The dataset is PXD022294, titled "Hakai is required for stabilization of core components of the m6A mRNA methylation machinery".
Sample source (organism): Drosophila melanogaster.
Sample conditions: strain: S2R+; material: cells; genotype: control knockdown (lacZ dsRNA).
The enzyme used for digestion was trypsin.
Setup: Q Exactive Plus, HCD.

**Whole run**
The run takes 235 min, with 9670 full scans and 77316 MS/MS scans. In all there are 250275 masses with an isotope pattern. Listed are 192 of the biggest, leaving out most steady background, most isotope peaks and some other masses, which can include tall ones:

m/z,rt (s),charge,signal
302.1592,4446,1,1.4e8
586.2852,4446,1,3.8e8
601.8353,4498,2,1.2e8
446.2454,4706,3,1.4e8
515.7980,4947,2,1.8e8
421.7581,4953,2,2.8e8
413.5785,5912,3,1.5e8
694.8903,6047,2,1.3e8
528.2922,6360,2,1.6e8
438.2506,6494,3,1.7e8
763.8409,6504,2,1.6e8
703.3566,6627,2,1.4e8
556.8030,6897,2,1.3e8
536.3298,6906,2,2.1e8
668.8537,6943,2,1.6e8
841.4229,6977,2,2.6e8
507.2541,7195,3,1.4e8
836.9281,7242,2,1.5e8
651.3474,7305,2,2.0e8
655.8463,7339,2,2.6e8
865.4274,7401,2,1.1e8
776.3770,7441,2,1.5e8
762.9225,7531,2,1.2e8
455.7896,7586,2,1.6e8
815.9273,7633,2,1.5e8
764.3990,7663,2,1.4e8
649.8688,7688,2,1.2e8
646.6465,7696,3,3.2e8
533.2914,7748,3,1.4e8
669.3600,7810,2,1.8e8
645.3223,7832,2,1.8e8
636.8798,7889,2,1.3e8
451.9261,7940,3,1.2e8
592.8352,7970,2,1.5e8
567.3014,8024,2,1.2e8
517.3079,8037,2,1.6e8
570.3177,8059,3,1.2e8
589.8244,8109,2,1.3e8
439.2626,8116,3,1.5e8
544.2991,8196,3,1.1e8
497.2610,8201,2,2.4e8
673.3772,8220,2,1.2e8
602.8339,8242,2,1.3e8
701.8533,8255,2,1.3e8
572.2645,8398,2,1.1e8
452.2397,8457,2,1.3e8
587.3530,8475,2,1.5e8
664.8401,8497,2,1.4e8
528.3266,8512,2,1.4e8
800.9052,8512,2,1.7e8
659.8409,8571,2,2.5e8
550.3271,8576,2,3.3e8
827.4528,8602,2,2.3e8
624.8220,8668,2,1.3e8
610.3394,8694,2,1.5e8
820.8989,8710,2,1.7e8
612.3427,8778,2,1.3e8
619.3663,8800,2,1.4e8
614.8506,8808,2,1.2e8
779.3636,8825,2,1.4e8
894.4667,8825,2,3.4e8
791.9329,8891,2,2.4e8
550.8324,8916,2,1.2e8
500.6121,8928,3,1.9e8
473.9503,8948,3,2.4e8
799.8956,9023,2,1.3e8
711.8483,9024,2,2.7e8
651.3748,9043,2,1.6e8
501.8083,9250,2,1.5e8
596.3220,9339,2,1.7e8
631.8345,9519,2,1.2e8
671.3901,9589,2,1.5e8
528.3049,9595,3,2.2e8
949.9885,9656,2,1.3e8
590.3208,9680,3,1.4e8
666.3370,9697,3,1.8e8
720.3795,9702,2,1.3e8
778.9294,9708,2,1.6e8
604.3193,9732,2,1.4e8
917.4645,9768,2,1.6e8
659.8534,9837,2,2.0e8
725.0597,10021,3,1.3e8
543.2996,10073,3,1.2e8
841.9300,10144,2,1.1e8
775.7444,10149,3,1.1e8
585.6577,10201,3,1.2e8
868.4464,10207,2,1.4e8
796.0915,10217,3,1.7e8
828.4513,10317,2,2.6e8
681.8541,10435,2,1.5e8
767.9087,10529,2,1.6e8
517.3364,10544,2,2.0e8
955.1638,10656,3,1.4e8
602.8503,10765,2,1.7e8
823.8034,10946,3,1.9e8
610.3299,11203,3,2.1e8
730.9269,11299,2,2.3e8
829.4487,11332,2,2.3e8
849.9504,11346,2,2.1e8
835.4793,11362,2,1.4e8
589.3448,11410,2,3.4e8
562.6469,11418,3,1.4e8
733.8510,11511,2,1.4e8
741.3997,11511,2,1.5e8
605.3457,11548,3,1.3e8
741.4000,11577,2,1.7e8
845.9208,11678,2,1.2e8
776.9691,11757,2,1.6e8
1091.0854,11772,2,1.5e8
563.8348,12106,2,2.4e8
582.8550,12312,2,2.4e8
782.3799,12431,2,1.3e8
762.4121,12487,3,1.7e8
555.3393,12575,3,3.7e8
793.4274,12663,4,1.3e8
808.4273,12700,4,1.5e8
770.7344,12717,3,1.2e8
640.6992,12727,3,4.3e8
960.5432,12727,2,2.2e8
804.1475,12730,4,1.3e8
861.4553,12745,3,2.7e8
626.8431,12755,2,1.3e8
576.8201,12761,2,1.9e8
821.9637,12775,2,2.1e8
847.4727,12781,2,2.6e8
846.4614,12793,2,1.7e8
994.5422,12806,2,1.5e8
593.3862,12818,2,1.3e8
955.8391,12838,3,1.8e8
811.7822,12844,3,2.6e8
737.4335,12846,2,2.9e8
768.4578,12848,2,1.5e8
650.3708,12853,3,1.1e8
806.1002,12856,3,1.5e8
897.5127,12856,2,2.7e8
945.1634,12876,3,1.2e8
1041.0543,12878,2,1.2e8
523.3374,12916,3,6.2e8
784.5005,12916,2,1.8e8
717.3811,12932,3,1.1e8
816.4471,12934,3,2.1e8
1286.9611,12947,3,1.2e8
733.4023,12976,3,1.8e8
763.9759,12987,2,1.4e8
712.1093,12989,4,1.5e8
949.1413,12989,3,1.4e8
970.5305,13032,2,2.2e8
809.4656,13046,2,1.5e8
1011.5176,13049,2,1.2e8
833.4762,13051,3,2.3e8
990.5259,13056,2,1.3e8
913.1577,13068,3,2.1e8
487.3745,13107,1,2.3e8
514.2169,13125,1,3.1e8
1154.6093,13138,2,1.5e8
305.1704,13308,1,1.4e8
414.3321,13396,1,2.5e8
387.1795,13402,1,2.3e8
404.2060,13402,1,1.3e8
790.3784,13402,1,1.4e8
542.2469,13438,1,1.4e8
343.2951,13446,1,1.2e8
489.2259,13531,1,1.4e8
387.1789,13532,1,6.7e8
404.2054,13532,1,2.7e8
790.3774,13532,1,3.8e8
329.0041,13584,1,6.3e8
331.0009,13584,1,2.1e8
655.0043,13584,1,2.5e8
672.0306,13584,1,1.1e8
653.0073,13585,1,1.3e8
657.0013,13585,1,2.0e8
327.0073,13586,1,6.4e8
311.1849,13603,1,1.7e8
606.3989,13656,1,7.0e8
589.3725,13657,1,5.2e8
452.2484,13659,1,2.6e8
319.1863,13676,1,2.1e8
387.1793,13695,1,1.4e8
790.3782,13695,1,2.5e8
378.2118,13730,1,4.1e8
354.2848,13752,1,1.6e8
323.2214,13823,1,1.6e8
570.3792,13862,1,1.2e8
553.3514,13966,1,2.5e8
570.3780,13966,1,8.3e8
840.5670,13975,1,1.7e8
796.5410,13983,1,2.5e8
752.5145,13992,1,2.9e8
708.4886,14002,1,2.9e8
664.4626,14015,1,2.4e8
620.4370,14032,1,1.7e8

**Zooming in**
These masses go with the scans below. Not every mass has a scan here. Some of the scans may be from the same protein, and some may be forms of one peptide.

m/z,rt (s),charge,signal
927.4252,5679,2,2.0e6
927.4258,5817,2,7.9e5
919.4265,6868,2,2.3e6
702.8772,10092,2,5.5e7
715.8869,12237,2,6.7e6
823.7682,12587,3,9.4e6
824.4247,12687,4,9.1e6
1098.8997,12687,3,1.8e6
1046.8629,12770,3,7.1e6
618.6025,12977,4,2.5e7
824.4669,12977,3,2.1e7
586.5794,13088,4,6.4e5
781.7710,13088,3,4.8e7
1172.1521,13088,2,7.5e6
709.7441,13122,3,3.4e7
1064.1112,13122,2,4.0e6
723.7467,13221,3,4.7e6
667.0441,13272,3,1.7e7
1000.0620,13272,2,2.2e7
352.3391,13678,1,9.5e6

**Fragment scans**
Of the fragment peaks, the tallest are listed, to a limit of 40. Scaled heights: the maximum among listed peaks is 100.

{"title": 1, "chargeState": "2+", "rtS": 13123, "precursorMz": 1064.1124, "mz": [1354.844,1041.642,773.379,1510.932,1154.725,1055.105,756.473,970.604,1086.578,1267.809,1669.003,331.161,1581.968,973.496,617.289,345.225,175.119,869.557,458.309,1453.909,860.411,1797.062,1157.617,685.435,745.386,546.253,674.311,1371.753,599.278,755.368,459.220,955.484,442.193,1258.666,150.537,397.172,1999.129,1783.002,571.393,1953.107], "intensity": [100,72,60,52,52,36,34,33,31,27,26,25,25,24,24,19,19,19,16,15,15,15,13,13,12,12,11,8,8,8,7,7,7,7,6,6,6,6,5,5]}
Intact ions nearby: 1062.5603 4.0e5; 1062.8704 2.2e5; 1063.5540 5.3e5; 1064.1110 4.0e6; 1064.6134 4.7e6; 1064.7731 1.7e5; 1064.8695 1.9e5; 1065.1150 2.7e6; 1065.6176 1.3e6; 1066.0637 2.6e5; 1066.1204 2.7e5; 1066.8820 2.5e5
Fragment assignments: y1 = 175.119; y3 = 345.225; y4 = 458.309; y5 = 571.393; y6 = 685.435; y7 = 756.473; y8 = 869.557; y9 = 970.604; y10 = 1041.642; y11 = 1154.725; y12 = 1267.809; y13 = 1354.844; y14 = 1453.909; y15 = 1510.932; y16 = 1581.968; y17 = 1669.003; y18 = 1797.062; y20 = 1999.129; b3 = 331.161; b4 = 459.220; b5 = 546.253; b6 = 617.289; b7 = 674.311; b8 = 773.379; b9 = 860.411; b10 = 973.496; b11 = 1086.578; b12 = 1157.617; b13 = 1258.666; b14 = 1371.753; b18 = 1783.002; b20 = 1953.107; b4-NH3 = 442.193; b6-H2O = 599.278; b8-H2O = 755.368; b10-H2O = 955.484; a8 = 745.386; prec-H2O(2+) = 1055.105
Proposed sequence: KSDQSAGVSLIATIANILGLR (prob. 0.99)
Source protein: Fatty acid synthase (FASN1, B7Z001)

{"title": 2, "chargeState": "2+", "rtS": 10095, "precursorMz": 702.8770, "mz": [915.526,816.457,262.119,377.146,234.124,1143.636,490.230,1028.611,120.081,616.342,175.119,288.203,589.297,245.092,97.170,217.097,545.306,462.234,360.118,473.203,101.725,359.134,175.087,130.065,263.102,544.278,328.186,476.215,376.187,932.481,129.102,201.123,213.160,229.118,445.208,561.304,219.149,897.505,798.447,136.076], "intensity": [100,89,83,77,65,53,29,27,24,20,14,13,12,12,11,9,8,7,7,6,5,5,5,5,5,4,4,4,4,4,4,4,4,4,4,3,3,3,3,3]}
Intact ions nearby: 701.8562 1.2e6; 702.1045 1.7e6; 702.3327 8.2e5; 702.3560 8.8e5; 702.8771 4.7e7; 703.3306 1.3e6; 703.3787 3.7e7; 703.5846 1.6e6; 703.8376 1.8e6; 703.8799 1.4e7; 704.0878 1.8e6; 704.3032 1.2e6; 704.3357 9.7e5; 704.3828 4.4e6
Fragment assignments: y1 = 175.119; y2 = 288.203; y4 = 545.306; y5 = 616.342; y7 = 816.457; y8 = 915.526; y9 = 1028.611; y10 = 1143.636; b2 = 262.119; b3 = 377.146; b4 = 490.230; b5 = 589.297; y7-H2O = 798.447; b2-NH3 = 245.092; b3-H2O = 359.134; b3-NH3 = 360.118; b4-NH3 = 473.203; a2 = 234.124; a4 = 462.234; a5 = 561.304; int. LS = 201.123; int. IV = 213.160; int. DI = 229.118; int. FD = 263.102; int. DIV = 328.186; int. FDI = 376.187; imm(F) = 120.081
Proposed sequence: NFDIVLSAQEIR (prob. 0.99)
Source protein: Fatty acid synthase (FASN1, B7Z001)

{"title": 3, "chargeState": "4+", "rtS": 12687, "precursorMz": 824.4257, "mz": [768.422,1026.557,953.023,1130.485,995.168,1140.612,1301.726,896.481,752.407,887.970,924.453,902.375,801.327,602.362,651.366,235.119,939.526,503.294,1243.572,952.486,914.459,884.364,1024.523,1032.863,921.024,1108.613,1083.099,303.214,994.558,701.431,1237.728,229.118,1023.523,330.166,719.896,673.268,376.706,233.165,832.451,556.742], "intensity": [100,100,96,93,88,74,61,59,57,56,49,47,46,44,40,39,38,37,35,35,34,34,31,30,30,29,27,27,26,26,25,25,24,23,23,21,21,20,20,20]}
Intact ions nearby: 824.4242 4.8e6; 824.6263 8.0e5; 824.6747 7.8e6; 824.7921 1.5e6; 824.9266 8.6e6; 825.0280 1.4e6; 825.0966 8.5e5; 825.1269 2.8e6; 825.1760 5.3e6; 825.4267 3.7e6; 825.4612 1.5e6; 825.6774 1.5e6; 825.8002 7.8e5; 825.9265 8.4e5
Fragment assignments: y2 = 303.214; y4 = 503.294; y5 = 602.362; y6 = 701.431; y12 = 1301.726; y12(2+) = 651.366; y13(2+) = 719.896; y14(2+) = 768.422; y15(2+) = 832.451; y16(2+) = 896.481; y17(2+) = 953.023; y18(2+) = 1026.557; y19(2+) = 1083.099; y20(2+) = 1140.612; b5 = 673.268; b6 = 801.327; b7 = 902.375; b9 = 1130.485; b10 = 1243.572; y12-CH4SO = 1237.728; y16-NH3(2+) = 887.970; y17-CH4SO(2+) = 921.024; y18-CH4SO(2+) = 994.558; y20-CH4SO(2+) = 1108.613; b7-H2O = 884.364; int. ID = 229.118; int. PH = 235.119; int. TID = 330.166
Proposed sequence: M(+15.99)PSC(+125.05)LQTIDLFLQQPHPVVASM(+15.99)VVAEKR (prob. 0.98)
Source protein: Fatty acid synthase (FASN1, B7Z001)

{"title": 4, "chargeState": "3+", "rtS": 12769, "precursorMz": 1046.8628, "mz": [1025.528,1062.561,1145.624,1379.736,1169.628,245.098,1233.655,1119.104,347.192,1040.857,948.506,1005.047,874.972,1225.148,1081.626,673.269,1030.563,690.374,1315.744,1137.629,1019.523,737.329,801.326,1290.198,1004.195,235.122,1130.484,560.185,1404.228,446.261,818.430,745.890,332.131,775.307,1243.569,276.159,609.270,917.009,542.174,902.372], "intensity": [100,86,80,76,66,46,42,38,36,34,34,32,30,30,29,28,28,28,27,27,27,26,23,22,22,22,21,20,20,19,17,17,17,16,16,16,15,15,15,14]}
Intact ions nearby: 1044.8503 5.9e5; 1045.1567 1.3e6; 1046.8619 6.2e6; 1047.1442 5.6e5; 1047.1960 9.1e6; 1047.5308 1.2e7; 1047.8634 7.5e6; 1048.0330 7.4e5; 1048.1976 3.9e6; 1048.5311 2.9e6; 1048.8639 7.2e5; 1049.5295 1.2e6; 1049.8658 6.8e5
Against scan 3, this peptide measures about 156.11 Da lighter. Recurring here: that scan's b5, b6, b7, b9 and b10. Moved by the same mass, divided by the ion's charge: that scan's y4 to 347.192 (y3 here), y5 to 446.261 (y4 here), y12 to 1145.624 (y11 here), y14(2+) to 690.374 (y13(2+) here), y16(2+) to 818.430 (y15(2+) here).
Fragment assignments: y2 = 276.159; y3 = 347.192; y4 = 446.261; y11 = 1145.624; y13 = 1379.736; y13(2+) = 690.374; y15(2+) = 818.430; y16(2+) = 874.972; y17(2+) = 948.506; y18(2+) = 1005.047; y19(2+) = 1062.561; y20(2+) = 1119.104; y21(2+) = 1169.628; y22(2+) = 1233.655; y23(2+) = 1290.198; y24(2+) = 1404.228; b2 = 245.098; b3 = 332.131; b4 = 560.185; b5 = 673.269; b6 = 801.326; b7 = 902.372; b9 = 1130.484; b10 = 1243.569; y10-H2O = 1030.563; y11-CH4SO = 1081.626; y13-CH4SO = 1315.744; y14-NH3(2+) = 745.890; y21-CH4SO(2+) = 1137.629; y22-NH3(2+) = 1225.148; b4-H2O = 542.174; b5-CH4SO = 609.270; b6-CH4SO = 737.329; prec-CH4SO(3+) = 1025.528; prec-H2O(3+) = 1040.857
Proposed sequence: M(+15.99)PSC(+125.05)LQTIDLFLQQPHPVVASM(+15.99)VVAEK (prob. 0.99)
Source protein: Fatty acid synthase (FASN1, B7Z001)

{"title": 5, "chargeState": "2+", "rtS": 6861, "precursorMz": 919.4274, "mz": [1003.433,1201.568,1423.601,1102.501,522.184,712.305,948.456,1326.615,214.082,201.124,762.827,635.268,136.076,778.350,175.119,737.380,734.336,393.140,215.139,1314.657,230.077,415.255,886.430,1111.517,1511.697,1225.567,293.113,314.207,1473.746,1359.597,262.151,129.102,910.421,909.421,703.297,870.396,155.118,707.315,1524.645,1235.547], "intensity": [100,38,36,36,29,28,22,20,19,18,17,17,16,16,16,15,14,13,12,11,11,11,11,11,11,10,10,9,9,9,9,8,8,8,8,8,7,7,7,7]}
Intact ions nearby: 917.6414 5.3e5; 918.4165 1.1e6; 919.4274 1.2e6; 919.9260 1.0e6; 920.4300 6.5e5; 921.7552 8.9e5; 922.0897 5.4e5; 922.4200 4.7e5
Fragment assignments: y1 = 175.119; y6 = 707.315; y7 = 778.350; y9 = 948.456; y10 = 1111.517; y11 = 1225.567; y12 = 1326.615; y14 = 1511.697; b2 = 214.082; prec-H2O(2+) = 910.421; imm(Y) = 136.076
Proposed sequence: (+42.01)-GNIGQTNYGLANSAMER (prob. 0.80)
Source protein: Fatty acid synthase (FASN1, B7Z001), if the peptide is right

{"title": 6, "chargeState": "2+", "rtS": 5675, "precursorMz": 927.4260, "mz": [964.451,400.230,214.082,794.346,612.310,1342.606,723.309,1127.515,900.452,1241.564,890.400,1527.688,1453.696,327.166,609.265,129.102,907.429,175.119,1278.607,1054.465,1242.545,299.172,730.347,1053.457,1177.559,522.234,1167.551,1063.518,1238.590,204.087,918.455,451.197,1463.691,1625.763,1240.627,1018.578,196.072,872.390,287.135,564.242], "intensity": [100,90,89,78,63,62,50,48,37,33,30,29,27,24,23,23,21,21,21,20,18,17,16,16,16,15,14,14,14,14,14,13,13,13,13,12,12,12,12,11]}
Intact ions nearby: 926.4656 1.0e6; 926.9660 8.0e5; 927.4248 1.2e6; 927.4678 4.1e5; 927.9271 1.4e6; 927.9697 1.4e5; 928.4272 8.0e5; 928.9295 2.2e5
Fragment assignments: y1 = 175.119; y3 = 451.197; y4 = 522.234; y5 = 609.265; y6 = 723.309; y7 = 794.346; y8 = 907.429; y9 = 964.451; y10 = 1127.515; y11 = 1241.564; y12 = 1342.606; y14 = 1527.688; b2 = 214.082; b3 = 327.166; b8 = 890.400; y2-NH3 = 287.135; y7-CH4SO = 730.347; y9-CH4SO = 900.452; y10-CH4SO = 1063.518; y11-CH4SO = 1177.559; y12-CH4SO = 1278.607; y14-CH4SO = 1463.691; b2-H2O = 196.072; b8-H2O = 872.390; a3 = 299.172
Proposed sequence: (+42.01)-GNIGQTNYGLANSAM(+15.99)ER (prob. 0.70)
Source protein: Fatty acid synthase (FASN1, B7Z001), if the peptide is right

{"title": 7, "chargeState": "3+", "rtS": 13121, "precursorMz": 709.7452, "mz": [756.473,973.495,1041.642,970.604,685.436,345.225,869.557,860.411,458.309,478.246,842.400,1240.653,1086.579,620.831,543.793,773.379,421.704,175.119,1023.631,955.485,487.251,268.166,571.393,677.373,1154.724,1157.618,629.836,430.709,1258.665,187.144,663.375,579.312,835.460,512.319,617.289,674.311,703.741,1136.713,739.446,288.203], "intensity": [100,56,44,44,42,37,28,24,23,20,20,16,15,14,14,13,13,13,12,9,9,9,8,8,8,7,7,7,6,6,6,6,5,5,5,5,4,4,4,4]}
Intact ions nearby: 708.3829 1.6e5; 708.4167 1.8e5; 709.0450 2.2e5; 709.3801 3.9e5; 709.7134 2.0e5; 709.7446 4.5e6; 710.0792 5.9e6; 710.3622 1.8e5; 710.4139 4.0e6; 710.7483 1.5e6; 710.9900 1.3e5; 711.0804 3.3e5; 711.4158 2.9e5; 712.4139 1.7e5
Same neutral mass as scan 1, in a different charge state and at about the same time. The peaks in common include scan 1's y4, y5, y6, y7, y8, y9, y10 and y11.
Fragment assignments: y1 = 175.119; y2 = 288.203; y3 = 345.225; y4 = 458.309; y5 = 571.393; y6 = 685.436; y7 = 756.473; y8 = 869.557; y9 = 970.604; y10 = 1041.642; y11 = 1154.724; b6 = 617.289; b7 = 674.311; b8 = 773.379; b9 = 860.411; b9(2+) = 430.709; b10 = 973.495; b10(2+) = 487.251; b11 = 1086.579; b11(2+) = 543.793; b12 = 1157.618; b12(2+) = 579.312; b13 = 1258.665; b13(2+) = 629.836; b17(2+) = 835.460; y7-NH3 = 739.446; y10-H2O = 1023.631; y10-H2O(2+) = 512.319; y11-H2O = 1136.713; b9-H2O = 842.400; b9-H2O(2+) = 421.704; b10-H2O = 955.485; b10-H2O(2+) = 478.246; b13-H2O = 1240.653; b13-H2O(2+) = 620.831; b14-H2O(2+) = 677.373; prec-H2O(3+) = 703.741
Proposed sequence: KSDQSAGVSLIATIANILGLR (prob. 0.99)
Source protein: Fatty acid synthase (FASN1, B7Z001)

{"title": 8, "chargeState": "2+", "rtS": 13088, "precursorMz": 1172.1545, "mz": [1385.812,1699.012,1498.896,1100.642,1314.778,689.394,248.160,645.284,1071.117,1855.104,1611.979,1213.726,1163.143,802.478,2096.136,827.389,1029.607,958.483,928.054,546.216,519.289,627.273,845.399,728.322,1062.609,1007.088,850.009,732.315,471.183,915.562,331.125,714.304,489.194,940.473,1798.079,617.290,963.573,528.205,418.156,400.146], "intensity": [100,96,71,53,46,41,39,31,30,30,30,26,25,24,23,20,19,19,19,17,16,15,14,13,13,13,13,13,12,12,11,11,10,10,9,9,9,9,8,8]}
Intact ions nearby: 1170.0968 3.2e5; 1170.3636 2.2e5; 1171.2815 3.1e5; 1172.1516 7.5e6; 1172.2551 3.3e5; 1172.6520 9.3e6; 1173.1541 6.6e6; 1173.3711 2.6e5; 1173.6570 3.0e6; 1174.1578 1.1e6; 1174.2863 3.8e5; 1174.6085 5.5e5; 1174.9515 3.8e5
Fragment assignments: y2 = 248.160; y4 = 519.289; y6 = 689.394; y7 = 802.478; y8 = 915.562; y9 = 1029.607; y10 = 1100.642; y11 = 1213.726; y12 = 1314.778; y13 = 1385.812; y14 = 1498.896; y15 = 1611.979; y16 = 1699.012; y16(2+) = 850.009; y17 = 1798.079; y18 = 1855.104; y18(2+) = 928.054; y19(2+) = 963.573; y20(2+) = 1007.088; y21(2+) = 1071.117; b3 = 331.125; b4 = 418.156; b5 = 489.194; b6 = 546.216; b7 = 645.284; b8 = 732.315; b9 = 845.399; b10 = 958.483; b21 = 2096.136; y21-NH3(2+) = 1062.609; b4-H2O = 400.146; b5-H2O = 471.183; b6-H2O = 528.205; b7-H2O = 627.273; b8-H2O = 714.304; b9-H2O = 827.389; b10-H2O = 940.473; a7 = 617.290; prec-H2O(2+) = 1163.143
Proposed sequence: SDQSAGVSLIATIANILGLRDTK (prob. 0.90)
Source protein: Fatty acid synthase (FASN1, B7Z001)

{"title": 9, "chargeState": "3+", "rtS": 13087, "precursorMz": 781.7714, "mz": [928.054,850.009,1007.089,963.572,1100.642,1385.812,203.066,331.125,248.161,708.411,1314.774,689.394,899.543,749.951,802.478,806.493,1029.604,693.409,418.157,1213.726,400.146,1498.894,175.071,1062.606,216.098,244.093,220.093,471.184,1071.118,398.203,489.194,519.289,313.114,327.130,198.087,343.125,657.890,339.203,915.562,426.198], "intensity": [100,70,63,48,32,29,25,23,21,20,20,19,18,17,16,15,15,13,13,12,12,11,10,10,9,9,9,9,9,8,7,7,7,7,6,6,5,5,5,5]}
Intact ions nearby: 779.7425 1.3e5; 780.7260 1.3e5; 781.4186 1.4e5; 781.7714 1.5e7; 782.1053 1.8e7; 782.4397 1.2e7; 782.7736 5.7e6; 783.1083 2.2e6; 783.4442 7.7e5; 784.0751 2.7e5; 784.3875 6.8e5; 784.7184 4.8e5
Same neutral mass as scan 8, at another charge and at about the same time. Shared peaks include that scan's y12, y13, y14, y16(2+), y18(2+), y19(2+), y20(2+) and y21(2+).
Fragment assignments: y2 = 248.161; y4 = 519.289; y6 = 689.394; y7 = 802.478; y8 = 915.562; y9 = 1029.604; y10 = 1100.642; y11 = 1213.726; y12 = 1314.774; y12(2+) = 657.890; y13 = 1385.812; y13(2+) = 693.409; y14 = 1498.894; y14(2+) = 749.951; y15(2+) = 806.493; y16(2+) = 850.009; y17(2+) = 899.543; y18(2+) = 928.054; y19(2+) = 963.572; y20(2+) = 1007.089; y21(2+) = 1071.118; b2 = 203.066; b3 = 331.125; b4 = 418.157; b5 = 489.194; y21-NH3(2+) = 1062.606; b3-H2O = 313.114; b4-H2O = 400.146; b5-H2O = 471.184; a2 = 175.071; int. QS-H2O = 198.087; int. QS = 216.098; int. DQ = 244.093
Proposed sequence: SDQSAGVSLIATIANILGLRDTK (prob. 0.90)
Source protein: Fatty acid synthase (FASN1, B7Z001)

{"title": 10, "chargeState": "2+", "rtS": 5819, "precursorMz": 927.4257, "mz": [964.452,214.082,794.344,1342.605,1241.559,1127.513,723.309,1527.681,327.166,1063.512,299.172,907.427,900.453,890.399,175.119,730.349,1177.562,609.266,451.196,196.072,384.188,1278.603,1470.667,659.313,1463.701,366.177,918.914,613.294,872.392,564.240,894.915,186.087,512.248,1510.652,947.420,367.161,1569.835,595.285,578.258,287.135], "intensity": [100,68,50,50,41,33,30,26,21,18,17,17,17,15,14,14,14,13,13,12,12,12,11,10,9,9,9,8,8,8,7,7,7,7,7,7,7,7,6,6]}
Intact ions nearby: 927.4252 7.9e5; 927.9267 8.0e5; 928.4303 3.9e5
Fragment assignments: y1 = 175.119; y3 = 451.196; y5 = 609.266; y6 = 723.309; y7 = 794.344; y8 = 907.427; y9 = 964.452; y10 = 1127.513; y11 = 1241.559; y12 = 1342.605; y13 = 1470.667; y14 = 1527.681; b2 = 214.082; b3 = 327.166; b4 = 384.188; b5 = 512.248; b6 = 613.294; b8 = 890.399; b9 = 947.420; y2-NH3 = 287.135; y6-CH4SO = 659.313; y7-CH4SO = 730.349; y9-CH4SO = 900.453; y10-CH4SO = 1063.512; y11-CH4SO = 1177.562; y12-CH4SO = 1278.603; y14-NH3 = 1510.652; b2-H2O = 196.072; b4-H2O = 366.177; b4-NH3 = 367.161; b6-H2O = 595.285; b8-H2O = 872.392; a2 = 186.087; a3 = 299.172; prec-NH3(2+) = 918.914
Proposed sequence: (+42.01)-GNIGQTNYGLANSAM(+15.99)ER (prob. 0.75)
Source protein: Fatty acid synthase (FASN1, B7Z001), if the peptide is right

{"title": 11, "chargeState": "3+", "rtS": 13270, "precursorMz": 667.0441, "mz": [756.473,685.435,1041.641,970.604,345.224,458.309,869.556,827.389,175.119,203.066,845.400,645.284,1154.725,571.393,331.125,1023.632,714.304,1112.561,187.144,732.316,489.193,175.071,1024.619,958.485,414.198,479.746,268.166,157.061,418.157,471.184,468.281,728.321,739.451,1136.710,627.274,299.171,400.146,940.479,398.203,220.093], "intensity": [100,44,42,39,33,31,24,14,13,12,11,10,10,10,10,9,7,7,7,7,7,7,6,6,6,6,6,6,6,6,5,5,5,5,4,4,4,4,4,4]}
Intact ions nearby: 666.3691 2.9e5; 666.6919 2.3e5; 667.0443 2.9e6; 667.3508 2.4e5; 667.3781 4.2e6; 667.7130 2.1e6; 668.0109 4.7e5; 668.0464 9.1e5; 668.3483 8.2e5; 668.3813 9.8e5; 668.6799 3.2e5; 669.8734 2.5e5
Against scan 1, the neutral mass is about 128.10 Da lighter. The peaks in common include scan 1's y4, y5, y6, y7, y8, y9, y10 and y11. Moved by the same mass: that scan's b3 to 203.066 (b2 here), b4 to 331.125 (b3 here), b5 to 418.157 (b4 here), b6 to 489.193 (b5 here), b8 to 645.284 (b7 here).
Fragment assignments: y1 = 175.119; y3 = 345.224; y4 = 458.309; y5 = 571.393; y6 = 685.435; y7 = 756.473; y8 = 869.556; y9 = 970.604; y10 = 1041.641; y11 = 1154.725; b2 = 203.066; b3 = 331.125; b4 = 418.157; b5 = 489.193; b7 = 645.284; b8 = 732.316; b9 = 845.400; b10 = 958.485; y7-NH3 = 739.451; y10-H2O = 1023.632; y10-NH3 = 1024.619; y11-H2O = 1136.710; b4-H2O = 400.146; b5-H2O = 471.184; b7-H2O = 627.274; b8-H2O = 714.304; b9-H2O = 827.389; b10-H2O = 940.479; b12-H2O = 1112.561; a2 = 175.071; int. IAN = 299.171
Proposed sequence: SDQSAGVSLIATIANILGLR (prob. 0.99)
Source protein: Fatty acid synthase (FASN1, B7Z001)

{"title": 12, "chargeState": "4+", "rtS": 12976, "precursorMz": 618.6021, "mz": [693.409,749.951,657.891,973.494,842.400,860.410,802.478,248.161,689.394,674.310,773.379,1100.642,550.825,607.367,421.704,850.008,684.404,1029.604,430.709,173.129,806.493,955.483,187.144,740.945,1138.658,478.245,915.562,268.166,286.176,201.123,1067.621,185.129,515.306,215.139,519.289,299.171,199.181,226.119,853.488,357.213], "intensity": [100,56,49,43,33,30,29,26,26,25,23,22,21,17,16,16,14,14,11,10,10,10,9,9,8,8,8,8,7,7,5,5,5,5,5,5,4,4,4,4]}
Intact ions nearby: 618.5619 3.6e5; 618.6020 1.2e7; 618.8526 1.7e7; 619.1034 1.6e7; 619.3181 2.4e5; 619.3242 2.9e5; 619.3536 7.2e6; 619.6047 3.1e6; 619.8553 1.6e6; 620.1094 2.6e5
Relative to scan 8, this peptide measures about 128.08 Da heavier. Recurring here: scan 8's y2, y4, y6, y7, y8, y9, y10 and y16(2+). Shifted by that mass: scan 8's b6 to 674.310 (b7 here), b7 to 773.379 (b8 here), b8 to 860.410 (b9 here), b9 to 973.494 (b10 here).
Fragment assignments: y2 = 248.161; y4 = 519.289; y6 = 689.394; y7 = 802.478; y7(3+) = 268.166; y8 = 915.562; y9 = 1029.604; y9(2+) = 515.306; y10 = 1100.642; y10(2+) = 550.825; y11(2+) = 607.367; y12(2+) = 657.891; y13(2+) = 693.409; y14(2+) = 749.951; y15(2+) = 806.493; y16(2+) = 850.008; b7 = 674.310; b8 = 773.379; b9 = 860.410; b9(2+) = 430.709; b10 = 973.494; y13-H2O(2+) = 684.404; y14-H2O(2+) = 740.945; b9-H2O = 842.400; b9-H2O(2+) = 421.704; b10-H2O = 955.483; b10-H2O(2+) = 478.245; int. SL-CO = 173.129; int. IA = 185.129; int. TI-CO = 187.144; int. SL = 201.123; int. TI = 215.139; int. IAT = 286.176; int. IAN = 299.171; int. GVSL = 357.213
Proposed sequence: KSDQSAGVSLIATIANILGLRDTK (prob. 0.99)
Source protein: Fatty acid synthase (FASN1, B7Z001)

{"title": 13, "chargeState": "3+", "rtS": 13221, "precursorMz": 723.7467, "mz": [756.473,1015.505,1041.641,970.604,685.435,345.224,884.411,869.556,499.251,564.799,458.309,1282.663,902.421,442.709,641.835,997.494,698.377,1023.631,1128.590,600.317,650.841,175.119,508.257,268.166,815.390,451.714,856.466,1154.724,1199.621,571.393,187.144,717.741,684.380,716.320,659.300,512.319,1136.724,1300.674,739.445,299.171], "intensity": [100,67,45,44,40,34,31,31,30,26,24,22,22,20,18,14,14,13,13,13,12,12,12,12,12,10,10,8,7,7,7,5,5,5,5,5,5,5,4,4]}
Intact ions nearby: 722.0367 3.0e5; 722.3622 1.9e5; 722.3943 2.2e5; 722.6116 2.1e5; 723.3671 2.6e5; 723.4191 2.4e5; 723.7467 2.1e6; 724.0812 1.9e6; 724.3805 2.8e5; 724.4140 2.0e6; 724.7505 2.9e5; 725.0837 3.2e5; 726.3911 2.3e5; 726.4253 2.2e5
Fragment assignments: y1 = 175.119; y3 = 345.224; y4 = 458.309; y5 = 571.393; y6 = 685.435; y7 = 756.473; y8 = 869.556; y9 = 970.604; y10 = 1041.641; y11 = 1154.724; b6 = 659.300; b7 = 716.320; b8 = 815.390; b9 = 902.421; b9(2+) = 451.714; b10 = 1015.505; b10(2+) = 508.257; b11 = 1128.590; b11(2+) = 564.799; b12 = 1199.621; b12(2+) = 600.317; b13 = 1300.674; b13(2+) = 650.841; b17(2+) = 856.466; y7-NH3 = 739.445; y10-H2O = 1023.631; y10-H2O(2+) = 512.319; y11-H2O = 1136.724; b9-H2O = 884.411; b9-H2O(2+) = 442.709; b10-H2O = 997.494; b10-H2O(2+) = 499.251; b13-H2O = 1282.663; b13-H2O(2+) = 641.835; b14-H2O(2+) = 698.377; prec-H2O(3+) = 717.741; int. IAN = 299.171
Proposed sequence: (+42.01)-KSDQSAGVSLIATIANILGLR (prob. 0.30)
Source protein: Fatty acid synthase (FASN1, B7Z001), if the peptide is right

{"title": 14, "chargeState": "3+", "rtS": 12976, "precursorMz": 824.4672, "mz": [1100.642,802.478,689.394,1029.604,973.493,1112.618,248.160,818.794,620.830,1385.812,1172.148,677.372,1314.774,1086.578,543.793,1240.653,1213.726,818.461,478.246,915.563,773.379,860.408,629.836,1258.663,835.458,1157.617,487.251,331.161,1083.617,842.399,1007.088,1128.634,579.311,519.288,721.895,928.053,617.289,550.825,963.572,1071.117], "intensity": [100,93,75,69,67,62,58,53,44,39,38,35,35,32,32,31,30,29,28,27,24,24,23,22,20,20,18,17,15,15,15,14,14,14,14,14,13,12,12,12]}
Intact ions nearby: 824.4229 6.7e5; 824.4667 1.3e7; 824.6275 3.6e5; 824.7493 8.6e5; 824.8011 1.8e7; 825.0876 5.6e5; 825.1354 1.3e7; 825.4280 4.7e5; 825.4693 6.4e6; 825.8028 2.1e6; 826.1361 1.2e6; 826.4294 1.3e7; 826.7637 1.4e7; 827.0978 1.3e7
Same neutral mass as scan 12, in a different charge state and at about the same time. Recurring here: that scan's y2, y4, y6, y7, y8, y9, y10 and y10(2+).
Fragment assignments: y2 = 248.160; y4 = 519.288; y6 = 689.394; y7 = 802.478; y8 = 915.563; y9 = 1029.604; y10 = 1100.642; y10(2+) = 550.825; y11 = 1213.726; y12 = 1314.774; y13 = 1385.812; y18(2+) = 928.053; y19(2+) = 963.572; y20(2+) = 1007.088; y21(2+) = 1071.117; y22(2+) = 1128.634; y23(2+) = 1172.148; b3 = 331.161; b6 = 617.289; b8 = 773.379; b9 = 860.408; b10 = 973.493; b10(2+) = 487.251; b11 = 1086.578; b11(2+) = 543.793; b12 = 1157.617; b12(2+) = 579.311; b13 = 1258.663; b13(2+) = 629.836; b15(2+) = 721.895; b17(2+) = 835.458; b22(2+) = 1112.618; y10-NH3 = 1083.617; b9-H2O = 842.399; b10-H2O(2+) = 478.246; b13-H2O = 1240.653; b13-H2O(2+) = 620.830; b14-H2O(2+) = 677.372; prec-H2O(3+) = 818.461; prec-NH3(3+) = 818.794
Proposed sequence: KSDQSAGVSLIATIANILGLRDTK (prob. 0.99)
Source protein: Fatty acid synthase (FASN1, B7Z001)

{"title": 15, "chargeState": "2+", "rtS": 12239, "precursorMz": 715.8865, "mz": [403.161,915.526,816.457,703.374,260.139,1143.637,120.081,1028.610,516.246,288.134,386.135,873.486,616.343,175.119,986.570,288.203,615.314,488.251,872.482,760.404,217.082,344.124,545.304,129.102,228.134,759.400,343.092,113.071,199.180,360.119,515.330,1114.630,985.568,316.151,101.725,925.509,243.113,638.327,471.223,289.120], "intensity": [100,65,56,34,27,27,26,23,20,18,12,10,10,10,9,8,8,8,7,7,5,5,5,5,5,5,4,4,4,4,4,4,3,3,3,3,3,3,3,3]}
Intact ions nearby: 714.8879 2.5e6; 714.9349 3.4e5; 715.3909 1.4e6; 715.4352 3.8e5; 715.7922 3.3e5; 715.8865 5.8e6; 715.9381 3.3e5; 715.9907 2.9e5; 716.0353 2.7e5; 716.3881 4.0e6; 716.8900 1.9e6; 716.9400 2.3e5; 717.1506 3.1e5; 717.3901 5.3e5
Compared with scan 2, the neutral mass is about 26.02 Da heavier. Shared peaks include scan 2's y1, y2, y4, y5, y7, y8, y9 and y10. Moved by the same mass: scan 2's b2 to 288.134, b3 to 403.161, b4 to 516.246, b5 to 615.314.
Fragment assignments: y1 = 175.119; y2 = 288.203; y4 = 545.304; y5 = 616.343; y6 = 703.374; y7 = 816.457; y8 = 915.526; y9 = 1028.610; y10 = 1143.637; b2 = 288.134; b3 = 403.161; b4 = 516.246; b5 = 615.314; b3-NH3 = 386.135; a1 = 113.071; a2 = 260.139; a4 = 488.251; imm(F) = 120.081
Proposed sequence: (+26.02)-NFDIVLSAQEIR (prob. 0.85)
Source protein: Fatty acid synthase (FASN1, B7Z001)

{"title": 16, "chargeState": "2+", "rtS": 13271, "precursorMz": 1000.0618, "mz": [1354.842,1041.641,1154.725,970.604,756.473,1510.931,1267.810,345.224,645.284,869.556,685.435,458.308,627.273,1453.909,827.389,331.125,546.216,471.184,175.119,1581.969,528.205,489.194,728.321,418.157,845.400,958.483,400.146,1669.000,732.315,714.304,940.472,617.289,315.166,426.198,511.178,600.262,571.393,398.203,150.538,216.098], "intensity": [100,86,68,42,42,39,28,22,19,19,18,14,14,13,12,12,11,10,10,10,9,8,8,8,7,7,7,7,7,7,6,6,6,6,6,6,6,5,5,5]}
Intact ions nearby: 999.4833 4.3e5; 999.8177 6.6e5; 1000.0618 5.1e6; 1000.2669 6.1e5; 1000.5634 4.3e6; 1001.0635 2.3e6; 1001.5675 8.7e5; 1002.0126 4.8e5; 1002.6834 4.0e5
Same neutral mass as scan 11, in a different charge state and at about the same time. Shared peaks include that scan's y4, y5, y6, y7, y8, y9, y10 and y11.
Fragment assignments: y1 = 175.119; y3 = 345.224; y4 = 458.308; y5 = 571.393; y6 = 685.435; y7 = 756.473; y8 = 869.556; y9 = 970.604; y10 = 1041.641; y11 = 1154.725; y12 = 1267.810; y13 = 1354.842; y14 = 1453.909; y15 = 1510.931; y16 = 1581.969; y17 = 1669.000; b3 = 331.125; b4 = 418.157; b5 = 489.194; b6 = 546.216; b7 = 645.284; b8 = 732.315; b9 = 845.400; b10 = 958.483; b4-H2O = 400.146; b5-H2O = 471.184; b6-H2O = 528.205; b7-H2O = 627.273; b8-H2O = 714.304; b9-H2O = 827.389; b10-H2O = 940.472; a7 = 617.289; int. QS = 216.098; int. SAGV = 315.166
Proposed sequence: SDQSAGVSLIATIANILGLR (prob. 0.99)
Source protein: Fatty acid synthase (FASN1, B7Z001)

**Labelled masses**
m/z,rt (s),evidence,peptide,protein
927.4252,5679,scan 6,(+42.01)-GNIGQTNYGLANSAM(+15.99)ER (uncertain),"FASN1, if the peptide is right"
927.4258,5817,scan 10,(+42.01)-GNIGQTNYGLANSAM(+15.99)ER (uncertain),"FASN1, if the peptide is right"
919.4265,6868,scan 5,(+42.01)-GNIGQTNYGLANSAMER (uncertain),"FASN1, if the peptide is right"
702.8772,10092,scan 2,NFDIVLSAQEIR,FASN1
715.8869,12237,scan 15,(+26.02)-NFDIVLSAQEIR,FASN1
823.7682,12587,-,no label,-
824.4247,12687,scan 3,M(+15.99)PSC(+125.05)LQTIDLFLQQPHPVVASM(+15.99)VVAEKR,FASN1
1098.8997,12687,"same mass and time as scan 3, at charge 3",M(+15.99)PSC(+125.05)LQTIDLFLQQPHPVVASM(+15.99)VVAEKR,FASN1
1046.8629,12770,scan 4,M(+15.99)PSC(+125.05)LQTIDLFLQQPHPVVASM(+15.99)VVAEK,FASN1
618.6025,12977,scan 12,KSDQSAGVSLIATIANILGLRDTK,FASN1
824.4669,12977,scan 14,KSDQSAGVSLIATIANILGLRDTK,FASN1
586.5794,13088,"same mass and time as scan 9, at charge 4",SDQSAGVSLIATIANILGLRDTK,FASN1
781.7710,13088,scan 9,SDQSAGVSLIATIANILGLRDTK,FASN1
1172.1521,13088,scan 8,SDQSAGVSLIATIANILGLRDTK,FASN1
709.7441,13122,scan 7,KSDQSAGVSLIATIANILGLR,FASN1
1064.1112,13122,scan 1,KSDQSAGVSLIATIANILGLR,FASN1
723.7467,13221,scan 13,(+42.01)-KSDQSAGVSLIATIANILGLR (only a guess),"FASN1, if the peptide is right"
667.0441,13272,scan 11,SDQSAGVSLIATIANILGLR,FASN1
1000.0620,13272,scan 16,SDQSAGVSLIATIANILGLR,FASN1
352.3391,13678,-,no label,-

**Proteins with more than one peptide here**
- Scans 1, 2, 3, 4, 7, 8, 9, 11, 12, 14, 15 and 16: 7 peptides of Fatty acid synthase (FASN1, B7Z001). These scans cover residues 2117-2168 and 2196-2207 of its 2540 residues. Scans 5, 6, 10 and 13 may belong here too.